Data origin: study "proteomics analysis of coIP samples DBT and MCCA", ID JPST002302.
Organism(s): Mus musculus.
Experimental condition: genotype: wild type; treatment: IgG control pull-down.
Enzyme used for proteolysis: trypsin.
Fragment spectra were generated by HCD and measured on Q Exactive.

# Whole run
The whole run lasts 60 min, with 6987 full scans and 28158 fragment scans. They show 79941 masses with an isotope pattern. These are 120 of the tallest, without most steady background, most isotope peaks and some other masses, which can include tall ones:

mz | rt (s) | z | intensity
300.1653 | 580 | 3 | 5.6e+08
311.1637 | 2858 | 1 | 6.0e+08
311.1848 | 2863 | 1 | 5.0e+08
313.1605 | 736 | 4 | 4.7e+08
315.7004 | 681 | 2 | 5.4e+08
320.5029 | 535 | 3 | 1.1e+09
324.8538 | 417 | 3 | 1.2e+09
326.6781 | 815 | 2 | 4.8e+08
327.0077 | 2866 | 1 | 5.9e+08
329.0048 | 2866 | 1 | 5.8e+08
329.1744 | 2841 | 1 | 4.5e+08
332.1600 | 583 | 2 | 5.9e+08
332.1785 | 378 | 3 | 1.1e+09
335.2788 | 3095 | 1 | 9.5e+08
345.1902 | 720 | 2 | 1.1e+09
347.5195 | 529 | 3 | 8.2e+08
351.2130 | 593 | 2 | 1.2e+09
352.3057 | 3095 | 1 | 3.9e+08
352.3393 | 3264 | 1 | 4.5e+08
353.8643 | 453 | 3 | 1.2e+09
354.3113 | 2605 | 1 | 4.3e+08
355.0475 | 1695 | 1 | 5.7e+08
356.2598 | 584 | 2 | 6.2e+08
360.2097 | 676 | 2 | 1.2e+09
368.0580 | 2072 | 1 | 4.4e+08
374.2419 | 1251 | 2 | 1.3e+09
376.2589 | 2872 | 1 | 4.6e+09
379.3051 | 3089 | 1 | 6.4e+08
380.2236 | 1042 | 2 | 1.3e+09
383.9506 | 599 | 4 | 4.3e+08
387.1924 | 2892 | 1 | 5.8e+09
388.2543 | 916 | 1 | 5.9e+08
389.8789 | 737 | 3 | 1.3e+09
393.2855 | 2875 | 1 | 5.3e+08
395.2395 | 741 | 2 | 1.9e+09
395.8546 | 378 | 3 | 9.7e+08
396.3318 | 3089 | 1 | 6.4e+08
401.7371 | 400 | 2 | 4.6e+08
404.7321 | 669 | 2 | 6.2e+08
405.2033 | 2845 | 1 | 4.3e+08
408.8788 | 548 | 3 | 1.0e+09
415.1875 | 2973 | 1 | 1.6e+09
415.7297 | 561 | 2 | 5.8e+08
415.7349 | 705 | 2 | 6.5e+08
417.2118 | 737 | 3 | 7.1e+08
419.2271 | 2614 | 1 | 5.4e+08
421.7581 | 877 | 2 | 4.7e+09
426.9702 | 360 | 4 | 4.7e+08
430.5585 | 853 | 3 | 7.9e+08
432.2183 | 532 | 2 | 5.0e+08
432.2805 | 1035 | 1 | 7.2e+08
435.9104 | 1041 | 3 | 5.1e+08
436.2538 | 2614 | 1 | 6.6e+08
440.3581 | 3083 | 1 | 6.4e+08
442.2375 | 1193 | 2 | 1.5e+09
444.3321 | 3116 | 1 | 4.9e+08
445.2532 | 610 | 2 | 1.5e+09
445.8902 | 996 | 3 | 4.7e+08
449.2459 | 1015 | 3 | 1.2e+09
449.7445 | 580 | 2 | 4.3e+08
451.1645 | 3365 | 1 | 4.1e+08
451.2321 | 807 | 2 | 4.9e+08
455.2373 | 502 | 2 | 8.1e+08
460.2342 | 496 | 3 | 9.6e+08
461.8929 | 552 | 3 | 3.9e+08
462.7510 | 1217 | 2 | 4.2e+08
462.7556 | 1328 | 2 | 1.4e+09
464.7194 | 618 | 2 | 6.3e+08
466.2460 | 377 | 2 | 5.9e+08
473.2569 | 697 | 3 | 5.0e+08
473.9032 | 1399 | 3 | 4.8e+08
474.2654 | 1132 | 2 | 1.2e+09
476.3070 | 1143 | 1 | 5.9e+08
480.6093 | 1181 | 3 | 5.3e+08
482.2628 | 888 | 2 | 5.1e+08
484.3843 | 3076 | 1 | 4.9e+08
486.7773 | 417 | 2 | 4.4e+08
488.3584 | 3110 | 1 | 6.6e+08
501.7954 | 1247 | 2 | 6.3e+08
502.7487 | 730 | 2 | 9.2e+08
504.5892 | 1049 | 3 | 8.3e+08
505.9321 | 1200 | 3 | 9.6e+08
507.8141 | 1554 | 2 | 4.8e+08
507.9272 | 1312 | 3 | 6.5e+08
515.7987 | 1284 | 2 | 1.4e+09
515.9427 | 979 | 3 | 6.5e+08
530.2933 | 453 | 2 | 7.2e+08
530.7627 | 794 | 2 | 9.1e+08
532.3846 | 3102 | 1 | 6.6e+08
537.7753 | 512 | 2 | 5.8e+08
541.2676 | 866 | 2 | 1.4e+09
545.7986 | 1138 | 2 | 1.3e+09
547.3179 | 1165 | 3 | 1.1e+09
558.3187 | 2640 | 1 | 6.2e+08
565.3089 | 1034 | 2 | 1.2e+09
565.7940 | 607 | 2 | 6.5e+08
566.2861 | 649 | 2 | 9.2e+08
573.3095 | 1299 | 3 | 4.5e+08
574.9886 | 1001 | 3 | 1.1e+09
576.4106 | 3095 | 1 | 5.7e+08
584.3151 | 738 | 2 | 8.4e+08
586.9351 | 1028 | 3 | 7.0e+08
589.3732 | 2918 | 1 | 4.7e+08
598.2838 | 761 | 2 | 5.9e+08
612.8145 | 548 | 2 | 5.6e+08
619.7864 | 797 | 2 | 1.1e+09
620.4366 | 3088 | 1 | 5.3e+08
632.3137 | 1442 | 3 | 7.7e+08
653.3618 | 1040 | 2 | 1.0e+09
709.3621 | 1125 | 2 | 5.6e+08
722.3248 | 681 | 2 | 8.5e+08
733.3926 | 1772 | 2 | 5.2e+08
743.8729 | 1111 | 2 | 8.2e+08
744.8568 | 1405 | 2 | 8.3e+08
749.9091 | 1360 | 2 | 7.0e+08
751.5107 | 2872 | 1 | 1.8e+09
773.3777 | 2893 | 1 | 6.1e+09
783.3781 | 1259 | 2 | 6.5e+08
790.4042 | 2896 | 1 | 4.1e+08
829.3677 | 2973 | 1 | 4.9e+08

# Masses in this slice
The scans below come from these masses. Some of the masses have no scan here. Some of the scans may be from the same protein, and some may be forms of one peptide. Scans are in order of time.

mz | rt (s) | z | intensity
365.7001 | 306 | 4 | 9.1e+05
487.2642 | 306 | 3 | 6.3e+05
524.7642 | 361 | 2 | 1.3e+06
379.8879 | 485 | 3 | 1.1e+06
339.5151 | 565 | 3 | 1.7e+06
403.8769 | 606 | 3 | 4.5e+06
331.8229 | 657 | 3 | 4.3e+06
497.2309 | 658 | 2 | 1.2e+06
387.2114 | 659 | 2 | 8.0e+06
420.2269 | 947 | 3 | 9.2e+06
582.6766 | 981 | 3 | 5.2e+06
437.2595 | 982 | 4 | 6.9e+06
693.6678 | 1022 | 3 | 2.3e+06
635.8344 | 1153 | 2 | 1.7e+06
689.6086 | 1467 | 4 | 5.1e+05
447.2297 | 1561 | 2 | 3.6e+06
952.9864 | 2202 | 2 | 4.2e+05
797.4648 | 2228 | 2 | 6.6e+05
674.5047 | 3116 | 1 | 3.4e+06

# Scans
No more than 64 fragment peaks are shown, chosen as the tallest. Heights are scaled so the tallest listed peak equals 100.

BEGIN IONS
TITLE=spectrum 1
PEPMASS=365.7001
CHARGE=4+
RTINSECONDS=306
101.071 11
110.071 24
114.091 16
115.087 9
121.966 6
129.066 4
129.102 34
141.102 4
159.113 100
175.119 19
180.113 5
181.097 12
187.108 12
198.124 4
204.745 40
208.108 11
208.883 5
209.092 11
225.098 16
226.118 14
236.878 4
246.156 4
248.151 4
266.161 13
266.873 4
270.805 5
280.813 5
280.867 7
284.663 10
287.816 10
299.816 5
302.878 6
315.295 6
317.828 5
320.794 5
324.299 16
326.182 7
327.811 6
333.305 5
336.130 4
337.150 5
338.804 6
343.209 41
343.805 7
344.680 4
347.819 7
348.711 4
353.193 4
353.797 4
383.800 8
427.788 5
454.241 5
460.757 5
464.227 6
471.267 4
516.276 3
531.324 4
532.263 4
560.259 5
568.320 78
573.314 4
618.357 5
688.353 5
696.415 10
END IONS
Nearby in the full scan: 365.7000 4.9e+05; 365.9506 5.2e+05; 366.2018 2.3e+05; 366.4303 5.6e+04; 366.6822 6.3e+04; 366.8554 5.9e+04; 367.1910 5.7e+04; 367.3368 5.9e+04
Plausible peptides: {"SVQPQSHKPQPAR": "very high, 99%"}
Peak assignments: {"101.07": "imm Q", "110.07": "imm H", "159.11": "a2", "175.12": "y1", "187.11": "b2", "198.12": "internal QP-CO", "225.10": "internal SH", "226.12": "internal QP", "246.16": "y2", "266.16": "internal HK", "284.66": "y5^2+", "326.18": "y3-NH3", "343.21": "y3", "348.71": "y6^2+", "353.19": "internal SHK", "454.24": "y4-NH3", "460.76": "y8^2+", "471.27": "y4", "516.28": "y9-NH3^2+", "568.32": "y5", "573.31": "y10^2+", "696.42": "y6"}

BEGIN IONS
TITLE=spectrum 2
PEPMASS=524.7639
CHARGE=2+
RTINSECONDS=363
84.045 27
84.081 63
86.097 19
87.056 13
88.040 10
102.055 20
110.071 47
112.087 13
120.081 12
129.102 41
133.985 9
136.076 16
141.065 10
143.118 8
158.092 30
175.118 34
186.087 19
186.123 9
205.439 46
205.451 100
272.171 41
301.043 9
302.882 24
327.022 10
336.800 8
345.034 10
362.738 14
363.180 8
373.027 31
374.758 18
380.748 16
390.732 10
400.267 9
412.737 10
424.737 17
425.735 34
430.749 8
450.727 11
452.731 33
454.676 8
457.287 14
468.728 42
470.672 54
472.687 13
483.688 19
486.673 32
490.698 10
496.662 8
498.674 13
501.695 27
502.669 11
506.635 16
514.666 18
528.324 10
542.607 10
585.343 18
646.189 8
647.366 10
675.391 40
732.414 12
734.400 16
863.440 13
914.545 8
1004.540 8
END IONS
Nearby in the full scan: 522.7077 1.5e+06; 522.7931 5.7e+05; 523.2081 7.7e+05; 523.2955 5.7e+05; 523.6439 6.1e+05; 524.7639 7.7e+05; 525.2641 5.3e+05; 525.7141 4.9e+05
Plausible peptides: unknown

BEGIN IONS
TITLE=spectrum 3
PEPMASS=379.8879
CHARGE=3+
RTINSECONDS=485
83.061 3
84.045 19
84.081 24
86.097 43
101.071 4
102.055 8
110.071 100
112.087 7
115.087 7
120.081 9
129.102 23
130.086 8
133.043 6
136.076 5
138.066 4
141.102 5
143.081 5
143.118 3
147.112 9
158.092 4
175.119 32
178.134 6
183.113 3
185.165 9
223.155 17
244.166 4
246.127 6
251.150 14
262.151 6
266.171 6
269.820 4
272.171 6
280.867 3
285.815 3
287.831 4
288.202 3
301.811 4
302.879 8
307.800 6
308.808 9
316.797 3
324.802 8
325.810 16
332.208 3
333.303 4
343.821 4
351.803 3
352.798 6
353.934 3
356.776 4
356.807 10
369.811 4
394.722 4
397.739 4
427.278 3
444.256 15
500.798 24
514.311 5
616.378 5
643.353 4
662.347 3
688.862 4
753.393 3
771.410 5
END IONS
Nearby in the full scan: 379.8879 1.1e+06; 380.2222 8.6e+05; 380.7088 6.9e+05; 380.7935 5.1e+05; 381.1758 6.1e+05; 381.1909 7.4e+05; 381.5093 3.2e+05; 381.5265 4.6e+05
Plausible peptides: {"HLVQESLRR": "very high, 99%"}
Peak assignments: {"84.05": "imm E-H2O", "86.10": "imm L/I", "101.07": "imm Q", "102.06": "imm E", "110.07": "imm H", "112.09": "imm R-NH3", "158.09": "y1-NH3", "175.12": "y1", "223.16": "a2", "251.15": "b2", "266.17": "y4^2+", "332.21": "b3-H2O", "394.72": "y6^2+", "427.28": "y3-NH3", "444.26": "y7^2+", "500.80": "y8^2+", "514.31": "y4-NH3", "643.35": "y5-NH3", "771.41": "y6-NH3"}

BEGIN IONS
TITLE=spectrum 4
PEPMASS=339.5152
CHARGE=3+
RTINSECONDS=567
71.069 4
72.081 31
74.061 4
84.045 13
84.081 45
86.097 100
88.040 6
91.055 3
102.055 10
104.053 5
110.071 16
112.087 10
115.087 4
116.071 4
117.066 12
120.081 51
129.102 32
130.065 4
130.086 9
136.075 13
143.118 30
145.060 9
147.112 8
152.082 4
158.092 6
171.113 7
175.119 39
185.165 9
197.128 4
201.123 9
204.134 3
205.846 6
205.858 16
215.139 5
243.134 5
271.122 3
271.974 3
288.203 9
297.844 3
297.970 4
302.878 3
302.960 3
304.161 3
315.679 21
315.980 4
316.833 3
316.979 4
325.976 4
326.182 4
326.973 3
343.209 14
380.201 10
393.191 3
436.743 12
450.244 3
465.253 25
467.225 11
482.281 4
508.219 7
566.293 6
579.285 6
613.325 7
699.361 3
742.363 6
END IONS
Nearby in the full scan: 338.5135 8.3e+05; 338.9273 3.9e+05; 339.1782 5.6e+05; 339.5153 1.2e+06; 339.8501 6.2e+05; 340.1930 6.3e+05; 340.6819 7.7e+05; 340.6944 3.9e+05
Plausible peptides: {"SGLEMRPAR": "very high, 99%"}
Peak assignments: {"84.05": "imm E-H2O", "86.10": "imm L/I", "102.06": "imm E", "104.05": "imm M", "112.09": "imm R-NH3", "117.07": "a2", "145.06": "b2", "158.09": "y1-NH3", "175.12": "y1", "315.68": "y5^2+", "326.18": "y3-NH3", "343.21": "y3", "380.20": "y6^2+", "436.74": "y7^2+", "465.25": "y8^2+", "482.28": "y4-NH3", "613.33": "y5-NH3", "742.36": "y6-NH3"}

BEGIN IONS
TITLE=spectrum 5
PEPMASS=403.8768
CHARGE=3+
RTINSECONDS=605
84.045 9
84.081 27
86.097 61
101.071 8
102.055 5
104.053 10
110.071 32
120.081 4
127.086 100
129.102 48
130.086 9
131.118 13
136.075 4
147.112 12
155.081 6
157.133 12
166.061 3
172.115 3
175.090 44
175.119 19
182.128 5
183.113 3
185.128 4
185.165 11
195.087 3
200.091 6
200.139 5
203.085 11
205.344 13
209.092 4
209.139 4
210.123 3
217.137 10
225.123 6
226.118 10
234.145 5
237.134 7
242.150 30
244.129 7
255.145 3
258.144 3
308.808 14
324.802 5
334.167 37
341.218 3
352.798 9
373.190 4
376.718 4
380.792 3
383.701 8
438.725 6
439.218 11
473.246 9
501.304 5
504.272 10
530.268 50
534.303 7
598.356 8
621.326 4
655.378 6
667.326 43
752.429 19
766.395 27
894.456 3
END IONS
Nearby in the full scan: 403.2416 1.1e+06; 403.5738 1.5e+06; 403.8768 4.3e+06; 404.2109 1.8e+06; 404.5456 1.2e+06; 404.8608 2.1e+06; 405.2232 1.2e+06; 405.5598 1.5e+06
Plausible peptides: {"AMLQVHGGSGPR": "very high, 99%"}
Peak assignments: {"84.05": "imm Q-NH3", "86.10": "imm L/I", "101.07": "imm Q", "104.05": "imm M", "110.07": "imm H", "127.09": "internal GP-CO", "155.08": "internal GP", "175.09": "a2", "175.12": "y1", "195.09": "internal HG", "203.09": "b2", "209.14": "internal VH-CO", "237.13": "internal VH", "242.15": "internal LQ", "255.15": "y2-NH3", "334.17": "y7^2+", "341.22": "internal LQV", "373.19": "internal MLQ", "383.70": "y8^2+", "438.73": "y9-H2O^2+", "439.22": "y9-NH3^2+", "473.25": "y5", "504.27": "y10^2+", "530.27": "y6", "667.33": "y7", "766.40": "y8", "894.46": "y9"}
Likely also present: VLDKPGPPASVK [z=3] - y1 147.11, y5 501.30, y6 598.36, y7 655.38, y8 752.43

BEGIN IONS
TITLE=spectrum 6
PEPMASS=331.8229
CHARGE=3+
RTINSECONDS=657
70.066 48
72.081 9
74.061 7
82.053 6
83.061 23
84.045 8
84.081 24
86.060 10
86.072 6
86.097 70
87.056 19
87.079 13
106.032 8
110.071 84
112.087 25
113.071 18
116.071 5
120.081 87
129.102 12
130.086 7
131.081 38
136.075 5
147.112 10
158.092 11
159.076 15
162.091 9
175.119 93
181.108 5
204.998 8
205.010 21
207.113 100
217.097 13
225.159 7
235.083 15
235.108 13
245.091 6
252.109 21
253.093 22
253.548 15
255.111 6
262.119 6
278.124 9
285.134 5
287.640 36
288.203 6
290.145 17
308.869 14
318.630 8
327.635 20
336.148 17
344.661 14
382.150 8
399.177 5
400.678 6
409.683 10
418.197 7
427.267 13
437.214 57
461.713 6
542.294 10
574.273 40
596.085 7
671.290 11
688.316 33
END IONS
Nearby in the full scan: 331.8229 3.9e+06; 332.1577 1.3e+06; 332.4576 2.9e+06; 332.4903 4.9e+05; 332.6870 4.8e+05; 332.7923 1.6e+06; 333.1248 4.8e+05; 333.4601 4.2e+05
Plausible peptides: {"ASFNHFDR": "very high, 99%"}
Peak assignments: {"87.06": "imm N", "110.07": "imm H", "112.09": "imm R-NH3", "120.08": "imm F", "131.08": "a2", "158.09": "y1-NH3", "159.08": "b2", "175.12": "y1", "207.11": "internal SF-CO", "217.10": "internal SF-H2O", "235.11": "internal SF", "252.11": "internal NH", "262.12": "internal FN", "285.13": "internal HF", "287.64": "y4^2+", "290.15": "y2", "336.15": "y5-NH3^2+", "344.66": "y5^2+", "399.18": "internal FNH", "409.68": "y6-NH3^2+", "418.20": "y6^2+", "437.21": "y3", "461.71": "y7^2+", "574.27": "y4", "671.29": "y5-NH3", "688.32": "y5"}

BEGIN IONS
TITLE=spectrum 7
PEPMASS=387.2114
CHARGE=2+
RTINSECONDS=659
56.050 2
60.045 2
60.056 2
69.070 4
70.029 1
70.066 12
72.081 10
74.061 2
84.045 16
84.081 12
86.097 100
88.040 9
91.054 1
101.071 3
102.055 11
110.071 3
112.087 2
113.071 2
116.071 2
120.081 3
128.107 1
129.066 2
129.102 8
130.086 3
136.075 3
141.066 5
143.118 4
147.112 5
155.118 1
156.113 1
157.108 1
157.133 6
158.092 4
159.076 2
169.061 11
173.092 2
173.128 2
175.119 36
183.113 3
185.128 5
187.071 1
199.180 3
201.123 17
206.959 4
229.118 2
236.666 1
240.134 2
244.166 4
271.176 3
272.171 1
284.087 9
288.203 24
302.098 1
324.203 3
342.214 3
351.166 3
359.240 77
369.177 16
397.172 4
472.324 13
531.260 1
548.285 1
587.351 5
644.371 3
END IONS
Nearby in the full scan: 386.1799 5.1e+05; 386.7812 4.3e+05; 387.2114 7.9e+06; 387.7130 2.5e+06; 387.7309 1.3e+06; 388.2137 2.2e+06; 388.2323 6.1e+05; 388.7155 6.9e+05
Plausible peptides: {"EGDIAIR": "very high, 99%"}
Peak assignments: {"84.05": "imm E-H2O", "86.10": "imm L/I", "88.04": "imm D", "102.06": "a1", "112.09": "imm R-NH3", "157.11": "y1-H2O", "157.13": "internal IA-CO", "158.09": "y1-NH3", "159.08": "a2", "169.06": "b2-H2O", "175.12": "y1", "185.13": "internal IA", "187.07": "b2", "201.12": "internal DI-CO", "229.12": "internal DI", "236.67": "y4^2+", "271.18": "y2-NH3", "284.09": "b3-H2O", "288.20": "y2", "302.10": "b3", "342.21": "y3-NH3", "359.24": "y3", "397.17": "b4-H2O", "472.32": "y4", "587.35": "y5", "644.37": "y6"}

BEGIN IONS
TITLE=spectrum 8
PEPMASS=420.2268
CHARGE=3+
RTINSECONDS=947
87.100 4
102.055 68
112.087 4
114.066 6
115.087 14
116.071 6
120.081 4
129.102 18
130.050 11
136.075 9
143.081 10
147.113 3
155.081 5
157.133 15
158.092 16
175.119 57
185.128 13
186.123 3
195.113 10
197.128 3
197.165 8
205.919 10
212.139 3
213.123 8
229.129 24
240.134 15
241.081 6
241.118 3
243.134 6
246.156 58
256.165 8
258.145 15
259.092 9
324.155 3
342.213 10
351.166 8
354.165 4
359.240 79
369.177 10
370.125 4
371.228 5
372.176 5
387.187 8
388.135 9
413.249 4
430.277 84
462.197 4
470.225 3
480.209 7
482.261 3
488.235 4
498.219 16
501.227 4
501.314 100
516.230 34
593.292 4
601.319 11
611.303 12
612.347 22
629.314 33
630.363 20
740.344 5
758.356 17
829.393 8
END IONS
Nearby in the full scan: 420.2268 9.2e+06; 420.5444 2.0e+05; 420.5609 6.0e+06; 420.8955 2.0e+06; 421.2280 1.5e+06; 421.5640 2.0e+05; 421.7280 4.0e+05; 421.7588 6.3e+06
Plausible peptides: {"MPRC[+57.0215]RGAALAR": "very high, 99%"}
Peak assignments: {"112.09": "imm R-NH3", "115.09": "internal AA-CO", "143.08": "internal AA", "157.13": "internal AL-CO", "158.09": "y1-NH3", "175.12": "y1", "185.13": "internal AL", "229.13": "y2-NH3", "246.16": "y2", "256.17": "internal AAL", "342.21": "y3-NH3", "351.17": "b5^2+", "359.24": "y3", "413.25": "y4-NH3", "430.28": "y4", "501.31": "y5", "740.34": "b6-H2O", "758.36": "b6", "829.39": "b7"}

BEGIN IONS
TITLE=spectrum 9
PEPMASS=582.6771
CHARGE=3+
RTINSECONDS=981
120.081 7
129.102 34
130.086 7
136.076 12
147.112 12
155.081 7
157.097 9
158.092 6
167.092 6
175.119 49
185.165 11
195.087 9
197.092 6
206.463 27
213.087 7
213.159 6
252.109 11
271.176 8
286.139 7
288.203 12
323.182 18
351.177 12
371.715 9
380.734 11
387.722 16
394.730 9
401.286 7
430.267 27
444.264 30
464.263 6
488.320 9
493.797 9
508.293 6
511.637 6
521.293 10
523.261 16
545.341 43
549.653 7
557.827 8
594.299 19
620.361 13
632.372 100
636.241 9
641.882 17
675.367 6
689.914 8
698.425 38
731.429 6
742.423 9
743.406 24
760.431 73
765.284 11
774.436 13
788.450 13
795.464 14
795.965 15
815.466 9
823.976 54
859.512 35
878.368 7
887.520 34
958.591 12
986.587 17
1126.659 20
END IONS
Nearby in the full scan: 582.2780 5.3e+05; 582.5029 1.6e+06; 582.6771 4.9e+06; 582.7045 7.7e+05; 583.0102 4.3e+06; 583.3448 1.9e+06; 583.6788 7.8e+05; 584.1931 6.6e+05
Plausible peptides: {"VGGHLRPGIVQSGSIIR": "very high, 99%"}
Peak assignments: {"129.10": "a2", "155.08": "internal PG", "157.10": "b2", "158.09": "y1-NH3", "167.09": "internal GH-CO", "175.12": "y1", "185.17": "internal IV-CO", "195.09": "internal GH", "213.16": "internal IV", "252.11": "internal GGH", "271.18": "y2-NH3", "288.20": "y2", "323.18": "a4", "351.18": "b4", "371.72": "y7-H2O^2+", "387.72": "b8^2+", "401.29": "y3", "444.26": "b9^2+", "464.26": "b5", "488.32": "y4", "493.80": "b10^2+", "511.64": "y14^3+", "545.34": "y5", "549.65": "y16^3+", "557.83": "b11^2+", "620.36": "b6", "632.37": "y6", "641.88": "y12^2+", "689.91": "y13-NH3^2+", "698.43": "y13^2+", "742.42": "y7-H2O", "743.41": "y7-NH3", "760.43": "y7", "774.44": "b8", "795.46": "y15^2+", "795.97": "y15^2+ isotope", "815.47": "y16-NH3^2+", "823.98": "y16^2+", "887.52": "b9", "958.59": "a10", "986.59": "b10", "1126.66": "y11"}

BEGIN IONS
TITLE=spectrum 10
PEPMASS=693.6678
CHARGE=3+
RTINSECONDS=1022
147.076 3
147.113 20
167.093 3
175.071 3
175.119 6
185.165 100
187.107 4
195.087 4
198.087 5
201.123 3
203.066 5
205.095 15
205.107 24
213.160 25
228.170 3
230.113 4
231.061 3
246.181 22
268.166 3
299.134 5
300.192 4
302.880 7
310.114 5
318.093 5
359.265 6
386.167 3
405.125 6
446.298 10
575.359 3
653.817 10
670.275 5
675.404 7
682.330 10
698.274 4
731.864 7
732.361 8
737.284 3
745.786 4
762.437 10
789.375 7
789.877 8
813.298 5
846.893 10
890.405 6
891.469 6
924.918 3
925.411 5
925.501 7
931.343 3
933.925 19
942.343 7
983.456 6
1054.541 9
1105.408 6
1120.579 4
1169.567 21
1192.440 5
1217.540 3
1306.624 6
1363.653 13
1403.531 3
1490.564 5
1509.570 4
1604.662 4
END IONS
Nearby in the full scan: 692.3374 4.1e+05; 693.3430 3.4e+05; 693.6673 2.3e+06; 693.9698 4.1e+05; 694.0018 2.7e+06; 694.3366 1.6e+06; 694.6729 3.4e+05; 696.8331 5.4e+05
Plausible peptides: {"IVSSN[+0.9840]DVGHDEYSTQSLVK": "very high, 98%"}
Peak assignments: {"147.08": "internal SS-CO", "147.11": "y1", "167.09": "internal GH-CO", "175.07": "internal SS", "185.17": "a2", "187.11": "internal VS", "195.09": "internal GH", "201.12": "internal SL", "203.07": "internal SN[+0.9840]", "213.16": "b2", "228.17": "y2-H2O", "230.11": "internal TQ", "231.06": "internal N[+0.9840]D", "246.18": "y2", "300.19": "b3", "310.11": "internal GHD", "318.09": "internal SN[+0.9840]D", "359.27": "y3", "405.13": "internal SSN[+0.9840]D", "446.30": "y4", "653.82": "y11^2+", "675.40": "y6", "682.33": "y12^2+", "731.86": "y13^2+", "732.36": "y13^2+ isotope", "762.44": "y7", "789.38": "y14^2+", "789.88": "y14^2+ isotope", "846.89": "y15^2+", "890.41": "y16^2+", "924.92": "y17-H2O^2+", "925.41": "y17-NH3^2+", "925.50": "y8", "933.93": "y17^2+", "983.46": "y18^2+", "1054.54": "y9", "1169.57": "y10", "1306.62": "y11", "1363.65": "y12"}

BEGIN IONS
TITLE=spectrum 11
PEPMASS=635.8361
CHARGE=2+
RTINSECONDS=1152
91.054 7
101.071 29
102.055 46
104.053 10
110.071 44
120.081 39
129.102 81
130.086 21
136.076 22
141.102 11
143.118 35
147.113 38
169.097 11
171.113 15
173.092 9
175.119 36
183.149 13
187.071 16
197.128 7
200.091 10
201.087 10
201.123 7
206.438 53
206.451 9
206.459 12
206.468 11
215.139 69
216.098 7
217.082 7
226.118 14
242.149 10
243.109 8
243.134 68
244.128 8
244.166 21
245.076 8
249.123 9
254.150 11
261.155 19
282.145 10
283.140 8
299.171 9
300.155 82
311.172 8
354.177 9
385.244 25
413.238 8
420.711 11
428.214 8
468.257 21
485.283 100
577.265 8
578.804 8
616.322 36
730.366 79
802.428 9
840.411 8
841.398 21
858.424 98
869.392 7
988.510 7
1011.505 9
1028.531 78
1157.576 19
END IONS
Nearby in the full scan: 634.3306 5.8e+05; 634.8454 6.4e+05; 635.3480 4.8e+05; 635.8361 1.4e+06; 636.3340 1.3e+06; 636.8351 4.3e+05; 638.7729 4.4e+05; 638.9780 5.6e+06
Plausible peptides: {"IEGIQNMPNVR": "high, 90%"}
Peak assignments: {"101.07": "imm Q", "102.06": "imm E", "104.05": "imm M", "143.12": "internal GI-CO", "171.11": "internal GI", "175.12": "y1", "187.07": "internal EG", "215.14": "a2", "242.15": "internal IQ", "243.11": "internal QN", "243.13": "b2", "282.15": "b3-H2O", "299.17": "internal GIQ", "300.16": "b3", "311.17": "internal PNV", "385.24": "a4", "413.24": "b4", "428.21": "internal EGIQ", "468.26": "y4-NH3", "485.28": "y4", "616.32": "y5", "730.37": "y6", "841.40": "y7-NH3", "858.42": "y7", "1011.51": "y9-NH3", "1028.53": "y9", "1157.58": "y10"}

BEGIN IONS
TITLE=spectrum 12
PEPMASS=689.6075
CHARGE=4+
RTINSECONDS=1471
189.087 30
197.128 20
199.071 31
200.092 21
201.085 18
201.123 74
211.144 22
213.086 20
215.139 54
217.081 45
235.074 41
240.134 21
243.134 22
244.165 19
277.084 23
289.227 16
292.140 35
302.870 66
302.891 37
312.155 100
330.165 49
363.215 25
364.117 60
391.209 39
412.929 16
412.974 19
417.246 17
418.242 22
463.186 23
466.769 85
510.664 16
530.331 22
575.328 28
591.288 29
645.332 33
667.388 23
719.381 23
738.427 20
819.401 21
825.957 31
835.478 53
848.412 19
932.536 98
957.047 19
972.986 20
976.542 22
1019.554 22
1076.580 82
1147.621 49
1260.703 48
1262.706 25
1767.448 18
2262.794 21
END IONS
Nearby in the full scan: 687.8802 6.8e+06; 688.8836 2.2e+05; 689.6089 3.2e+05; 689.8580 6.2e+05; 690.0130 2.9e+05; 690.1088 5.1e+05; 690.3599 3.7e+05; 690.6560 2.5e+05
Plausible peptides: {"ISEISM[+15.9949]EVAEPGHVLAGSPPAHLIER": "very high, 99%"}
Peak assignments: {"189.09": "internal SE-CO", "199.07": "internal SE-H2O", "201.09": "internal AE", "201.12": "b2", "215.14": "internal EI-CO", "217.08": "internal SE", "235.07": "internal SM[+15.9949]", "243.13": "internal EI", "277.08": "internal M[+15.9949]E", "292.14": "internal PGH", "312.16": "b3-H2O", "330.17": "b3", "364.12": "internal SM[+15.9949]E", "391.21": "internal PGHV", "417.25": "y3", "418.24": "y7^2+", "463.19": "internal SM[+15.9949]EV", "466.77": "y8^2+", "530.33": "y4", "575.33": "internal PGHVLA", "667.39": "y5", "738.43": "y6", "825.96": "y16^2+", "835.48": "y7", "932.54": "y8", "1019.55": "y9", "1076.58": "y10", "1147.62": "y11", "1260.70": "y12"}

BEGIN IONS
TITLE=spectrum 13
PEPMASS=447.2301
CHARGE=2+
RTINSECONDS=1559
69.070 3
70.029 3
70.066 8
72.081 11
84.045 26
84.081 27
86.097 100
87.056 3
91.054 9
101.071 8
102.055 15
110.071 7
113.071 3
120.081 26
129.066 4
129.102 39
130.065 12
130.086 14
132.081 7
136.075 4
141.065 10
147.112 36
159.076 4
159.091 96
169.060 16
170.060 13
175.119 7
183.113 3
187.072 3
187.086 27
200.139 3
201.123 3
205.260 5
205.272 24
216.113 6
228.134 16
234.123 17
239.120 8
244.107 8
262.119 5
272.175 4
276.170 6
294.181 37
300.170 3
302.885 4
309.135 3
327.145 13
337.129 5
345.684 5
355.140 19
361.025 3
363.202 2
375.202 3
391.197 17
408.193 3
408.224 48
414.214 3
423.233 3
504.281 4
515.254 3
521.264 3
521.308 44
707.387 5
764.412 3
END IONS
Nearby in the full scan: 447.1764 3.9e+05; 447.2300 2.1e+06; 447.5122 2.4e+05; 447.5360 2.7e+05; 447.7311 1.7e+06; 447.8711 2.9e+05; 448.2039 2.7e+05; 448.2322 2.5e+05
Plausible peptides: {"EGWLNFK": "very high, 99%"}
Peak assignments: {"84.05": "imm E-H2O", "84.08": "imm K-NH3", "86.10": "imm L/I", "87.06": "imm N", "102.06": "a1", "120.08": "imm F", "129.10": "y1-H2O", "130.09": "y1-NH3", "147.11": "y1", "159.08": "a2", "159.09": "imm W", "169.06": "b2-H2O", "187.07": "b2", "200.14": "internal LN-CO", "216.11": "internal GW-CO", "228.13": "internal LN", "234.12": "internal NF-CO", "244.11": "internal GW", "262.12": "internal NF", "272.18": "internal WL-CO", "276.17": "y2-H2O", "294.18": "y2", "300.17": "internal WL", "345.68": "y5-NH3^2+", "355.14": "b3-H2O", "375.20": "internal LNF", "391.20": "y3-NH3", "408.22": "y3", "414.21": "internal WLN", "504.28": "y4-NH3", "521.31": "y4", "707.39": "y5", "764.41": "y6"}

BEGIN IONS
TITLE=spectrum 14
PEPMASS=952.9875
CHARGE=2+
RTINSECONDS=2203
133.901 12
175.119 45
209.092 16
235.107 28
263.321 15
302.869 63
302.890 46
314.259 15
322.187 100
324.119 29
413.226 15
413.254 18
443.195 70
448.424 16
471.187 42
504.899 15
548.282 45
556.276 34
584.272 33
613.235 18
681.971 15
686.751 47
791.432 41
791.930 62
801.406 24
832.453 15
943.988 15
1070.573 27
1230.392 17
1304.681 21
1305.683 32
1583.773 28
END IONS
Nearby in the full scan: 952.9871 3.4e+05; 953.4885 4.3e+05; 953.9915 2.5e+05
Plausible peptides: {"Q[-17.0265]PDFISFGLVGGRPEFR": "very low, 35%", "other": "moderate, 65%"}
Peak assignments: {"175.12": "y1", "209.09": "b2", "235.11": "internal SF", "322.19": "y2", "324.12": "b3", "443.20": "a4", "471.19": "b4", "548.28": "y4", "556.28": "a5", "584.27": "b5", "791.43": "y14^2+", "791.93": "y14^2+ isotope", "801.41": "y7-NH3", "943.99": "precursor-H2O^2+", "1070.57": "y10-NH3", "1304.68": "y12-NH3", "1305.68": "y12-NH3 isotope", "1583.77": "b15"}

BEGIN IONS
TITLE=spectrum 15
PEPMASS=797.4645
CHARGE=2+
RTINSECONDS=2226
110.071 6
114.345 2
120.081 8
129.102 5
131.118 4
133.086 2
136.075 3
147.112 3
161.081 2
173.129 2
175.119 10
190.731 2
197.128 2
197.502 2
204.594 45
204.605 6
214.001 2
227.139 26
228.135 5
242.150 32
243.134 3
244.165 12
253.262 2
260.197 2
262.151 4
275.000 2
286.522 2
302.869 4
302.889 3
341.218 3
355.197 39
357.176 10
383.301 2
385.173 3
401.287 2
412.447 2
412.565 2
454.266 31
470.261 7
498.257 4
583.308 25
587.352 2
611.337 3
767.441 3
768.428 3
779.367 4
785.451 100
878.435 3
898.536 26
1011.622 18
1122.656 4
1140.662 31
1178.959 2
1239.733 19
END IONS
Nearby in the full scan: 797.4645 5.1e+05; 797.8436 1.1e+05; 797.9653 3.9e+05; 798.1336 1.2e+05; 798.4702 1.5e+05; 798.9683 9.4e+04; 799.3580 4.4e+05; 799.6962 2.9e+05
Plausible peptides: {"[+42.0106]-ALQVELIPTGEIIR": "very high, 99%"}
Peak assignments: {"175.12": "y1", "227.14": "b2", "228.14": "internal QV", "242.15": "internal LQ", "243.13": "internal EL", "341.22": "internal LQV", "355.20": "b3", "357.18": "internal QVE", "385.17": "internal PTGE", "401.29": "y3", "454.27": "b4", "470.26": "internal LQVE", "498.26": "internal PTGEI", "583.31": "b5", "587.35": "y5", "611.34": "internal PTGEII", "767.44": "y7-H2O", "768.43": "y7-NH3", "785.45": "y7", "898.54": "y8", "1011.62": "y9", "1122.66": "y10-H2O", "1140.66": "y10", "1239.73": "y11"}

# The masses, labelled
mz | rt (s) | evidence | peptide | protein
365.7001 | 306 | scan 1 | SVQPQSHKPQPAR | Larp1
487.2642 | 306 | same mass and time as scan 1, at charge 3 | SVQPQSHKPQPAR | Larp1
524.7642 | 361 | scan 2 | no label | -
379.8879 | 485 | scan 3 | HLVQESLRR | Uroc1
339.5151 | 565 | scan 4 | SGLEMRPAR | Sorbs1
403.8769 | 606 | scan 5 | AMLQVHGGSGPR | Hspg2
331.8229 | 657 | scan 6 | ASFNHFDR | Actn2 (or a close relative)
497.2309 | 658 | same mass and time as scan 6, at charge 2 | ASFNHFDR | Actn2 (or a close relative)
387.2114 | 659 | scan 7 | EGDIAIR | Acsm2
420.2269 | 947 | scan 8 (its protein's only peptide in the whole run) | MPRC[+57.0215]RGAALAR | Asap3 (rests on one peptide)
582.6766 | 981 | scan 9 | VGGHLRPGIVQSGSIIR | a variant or close relative of Hspg2
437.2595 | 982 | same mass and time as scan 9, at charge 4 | VGGHLRPGIVQSGSIIR | a variant or close relative of Hspg2
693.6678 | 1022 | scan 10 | IVSSN[+0.9840]DVGHDEYSTQSLVK | Sptbn1
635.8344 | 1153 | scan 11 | IEGIQNMPNVR | Sardh
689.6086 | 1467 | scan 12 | ISEISM[+15.9949]EVAEPGHVLAGSPPAHLIER | Lama2
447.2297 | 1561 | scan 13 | EGWLNFK | Acsm2
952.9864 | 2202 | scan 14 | Q[-17.0265]PDFISFGLVGGRPEFR (only a guess) | Hspg2, if the peptide is right
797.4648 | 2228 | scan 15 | [+42.0106]-ALQVELIPTGEIIR | Myo1c
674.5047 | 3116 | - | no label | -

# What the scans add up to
- Scans 5 and 9: 2 peptides of Basement membrane-specific heparan sulfate proteoglycan core protein (Hspg2, Q05793) or of its close relatives. Scan 14 may belong here too.
- Scans 7 and 13: 2 peptides of Acyl-coenzyme A synthetase ACSM2, mitochondrial (Acsm2, Q8K0L3). These scans cover residues 189-195 and 408-414 of its 575 residues.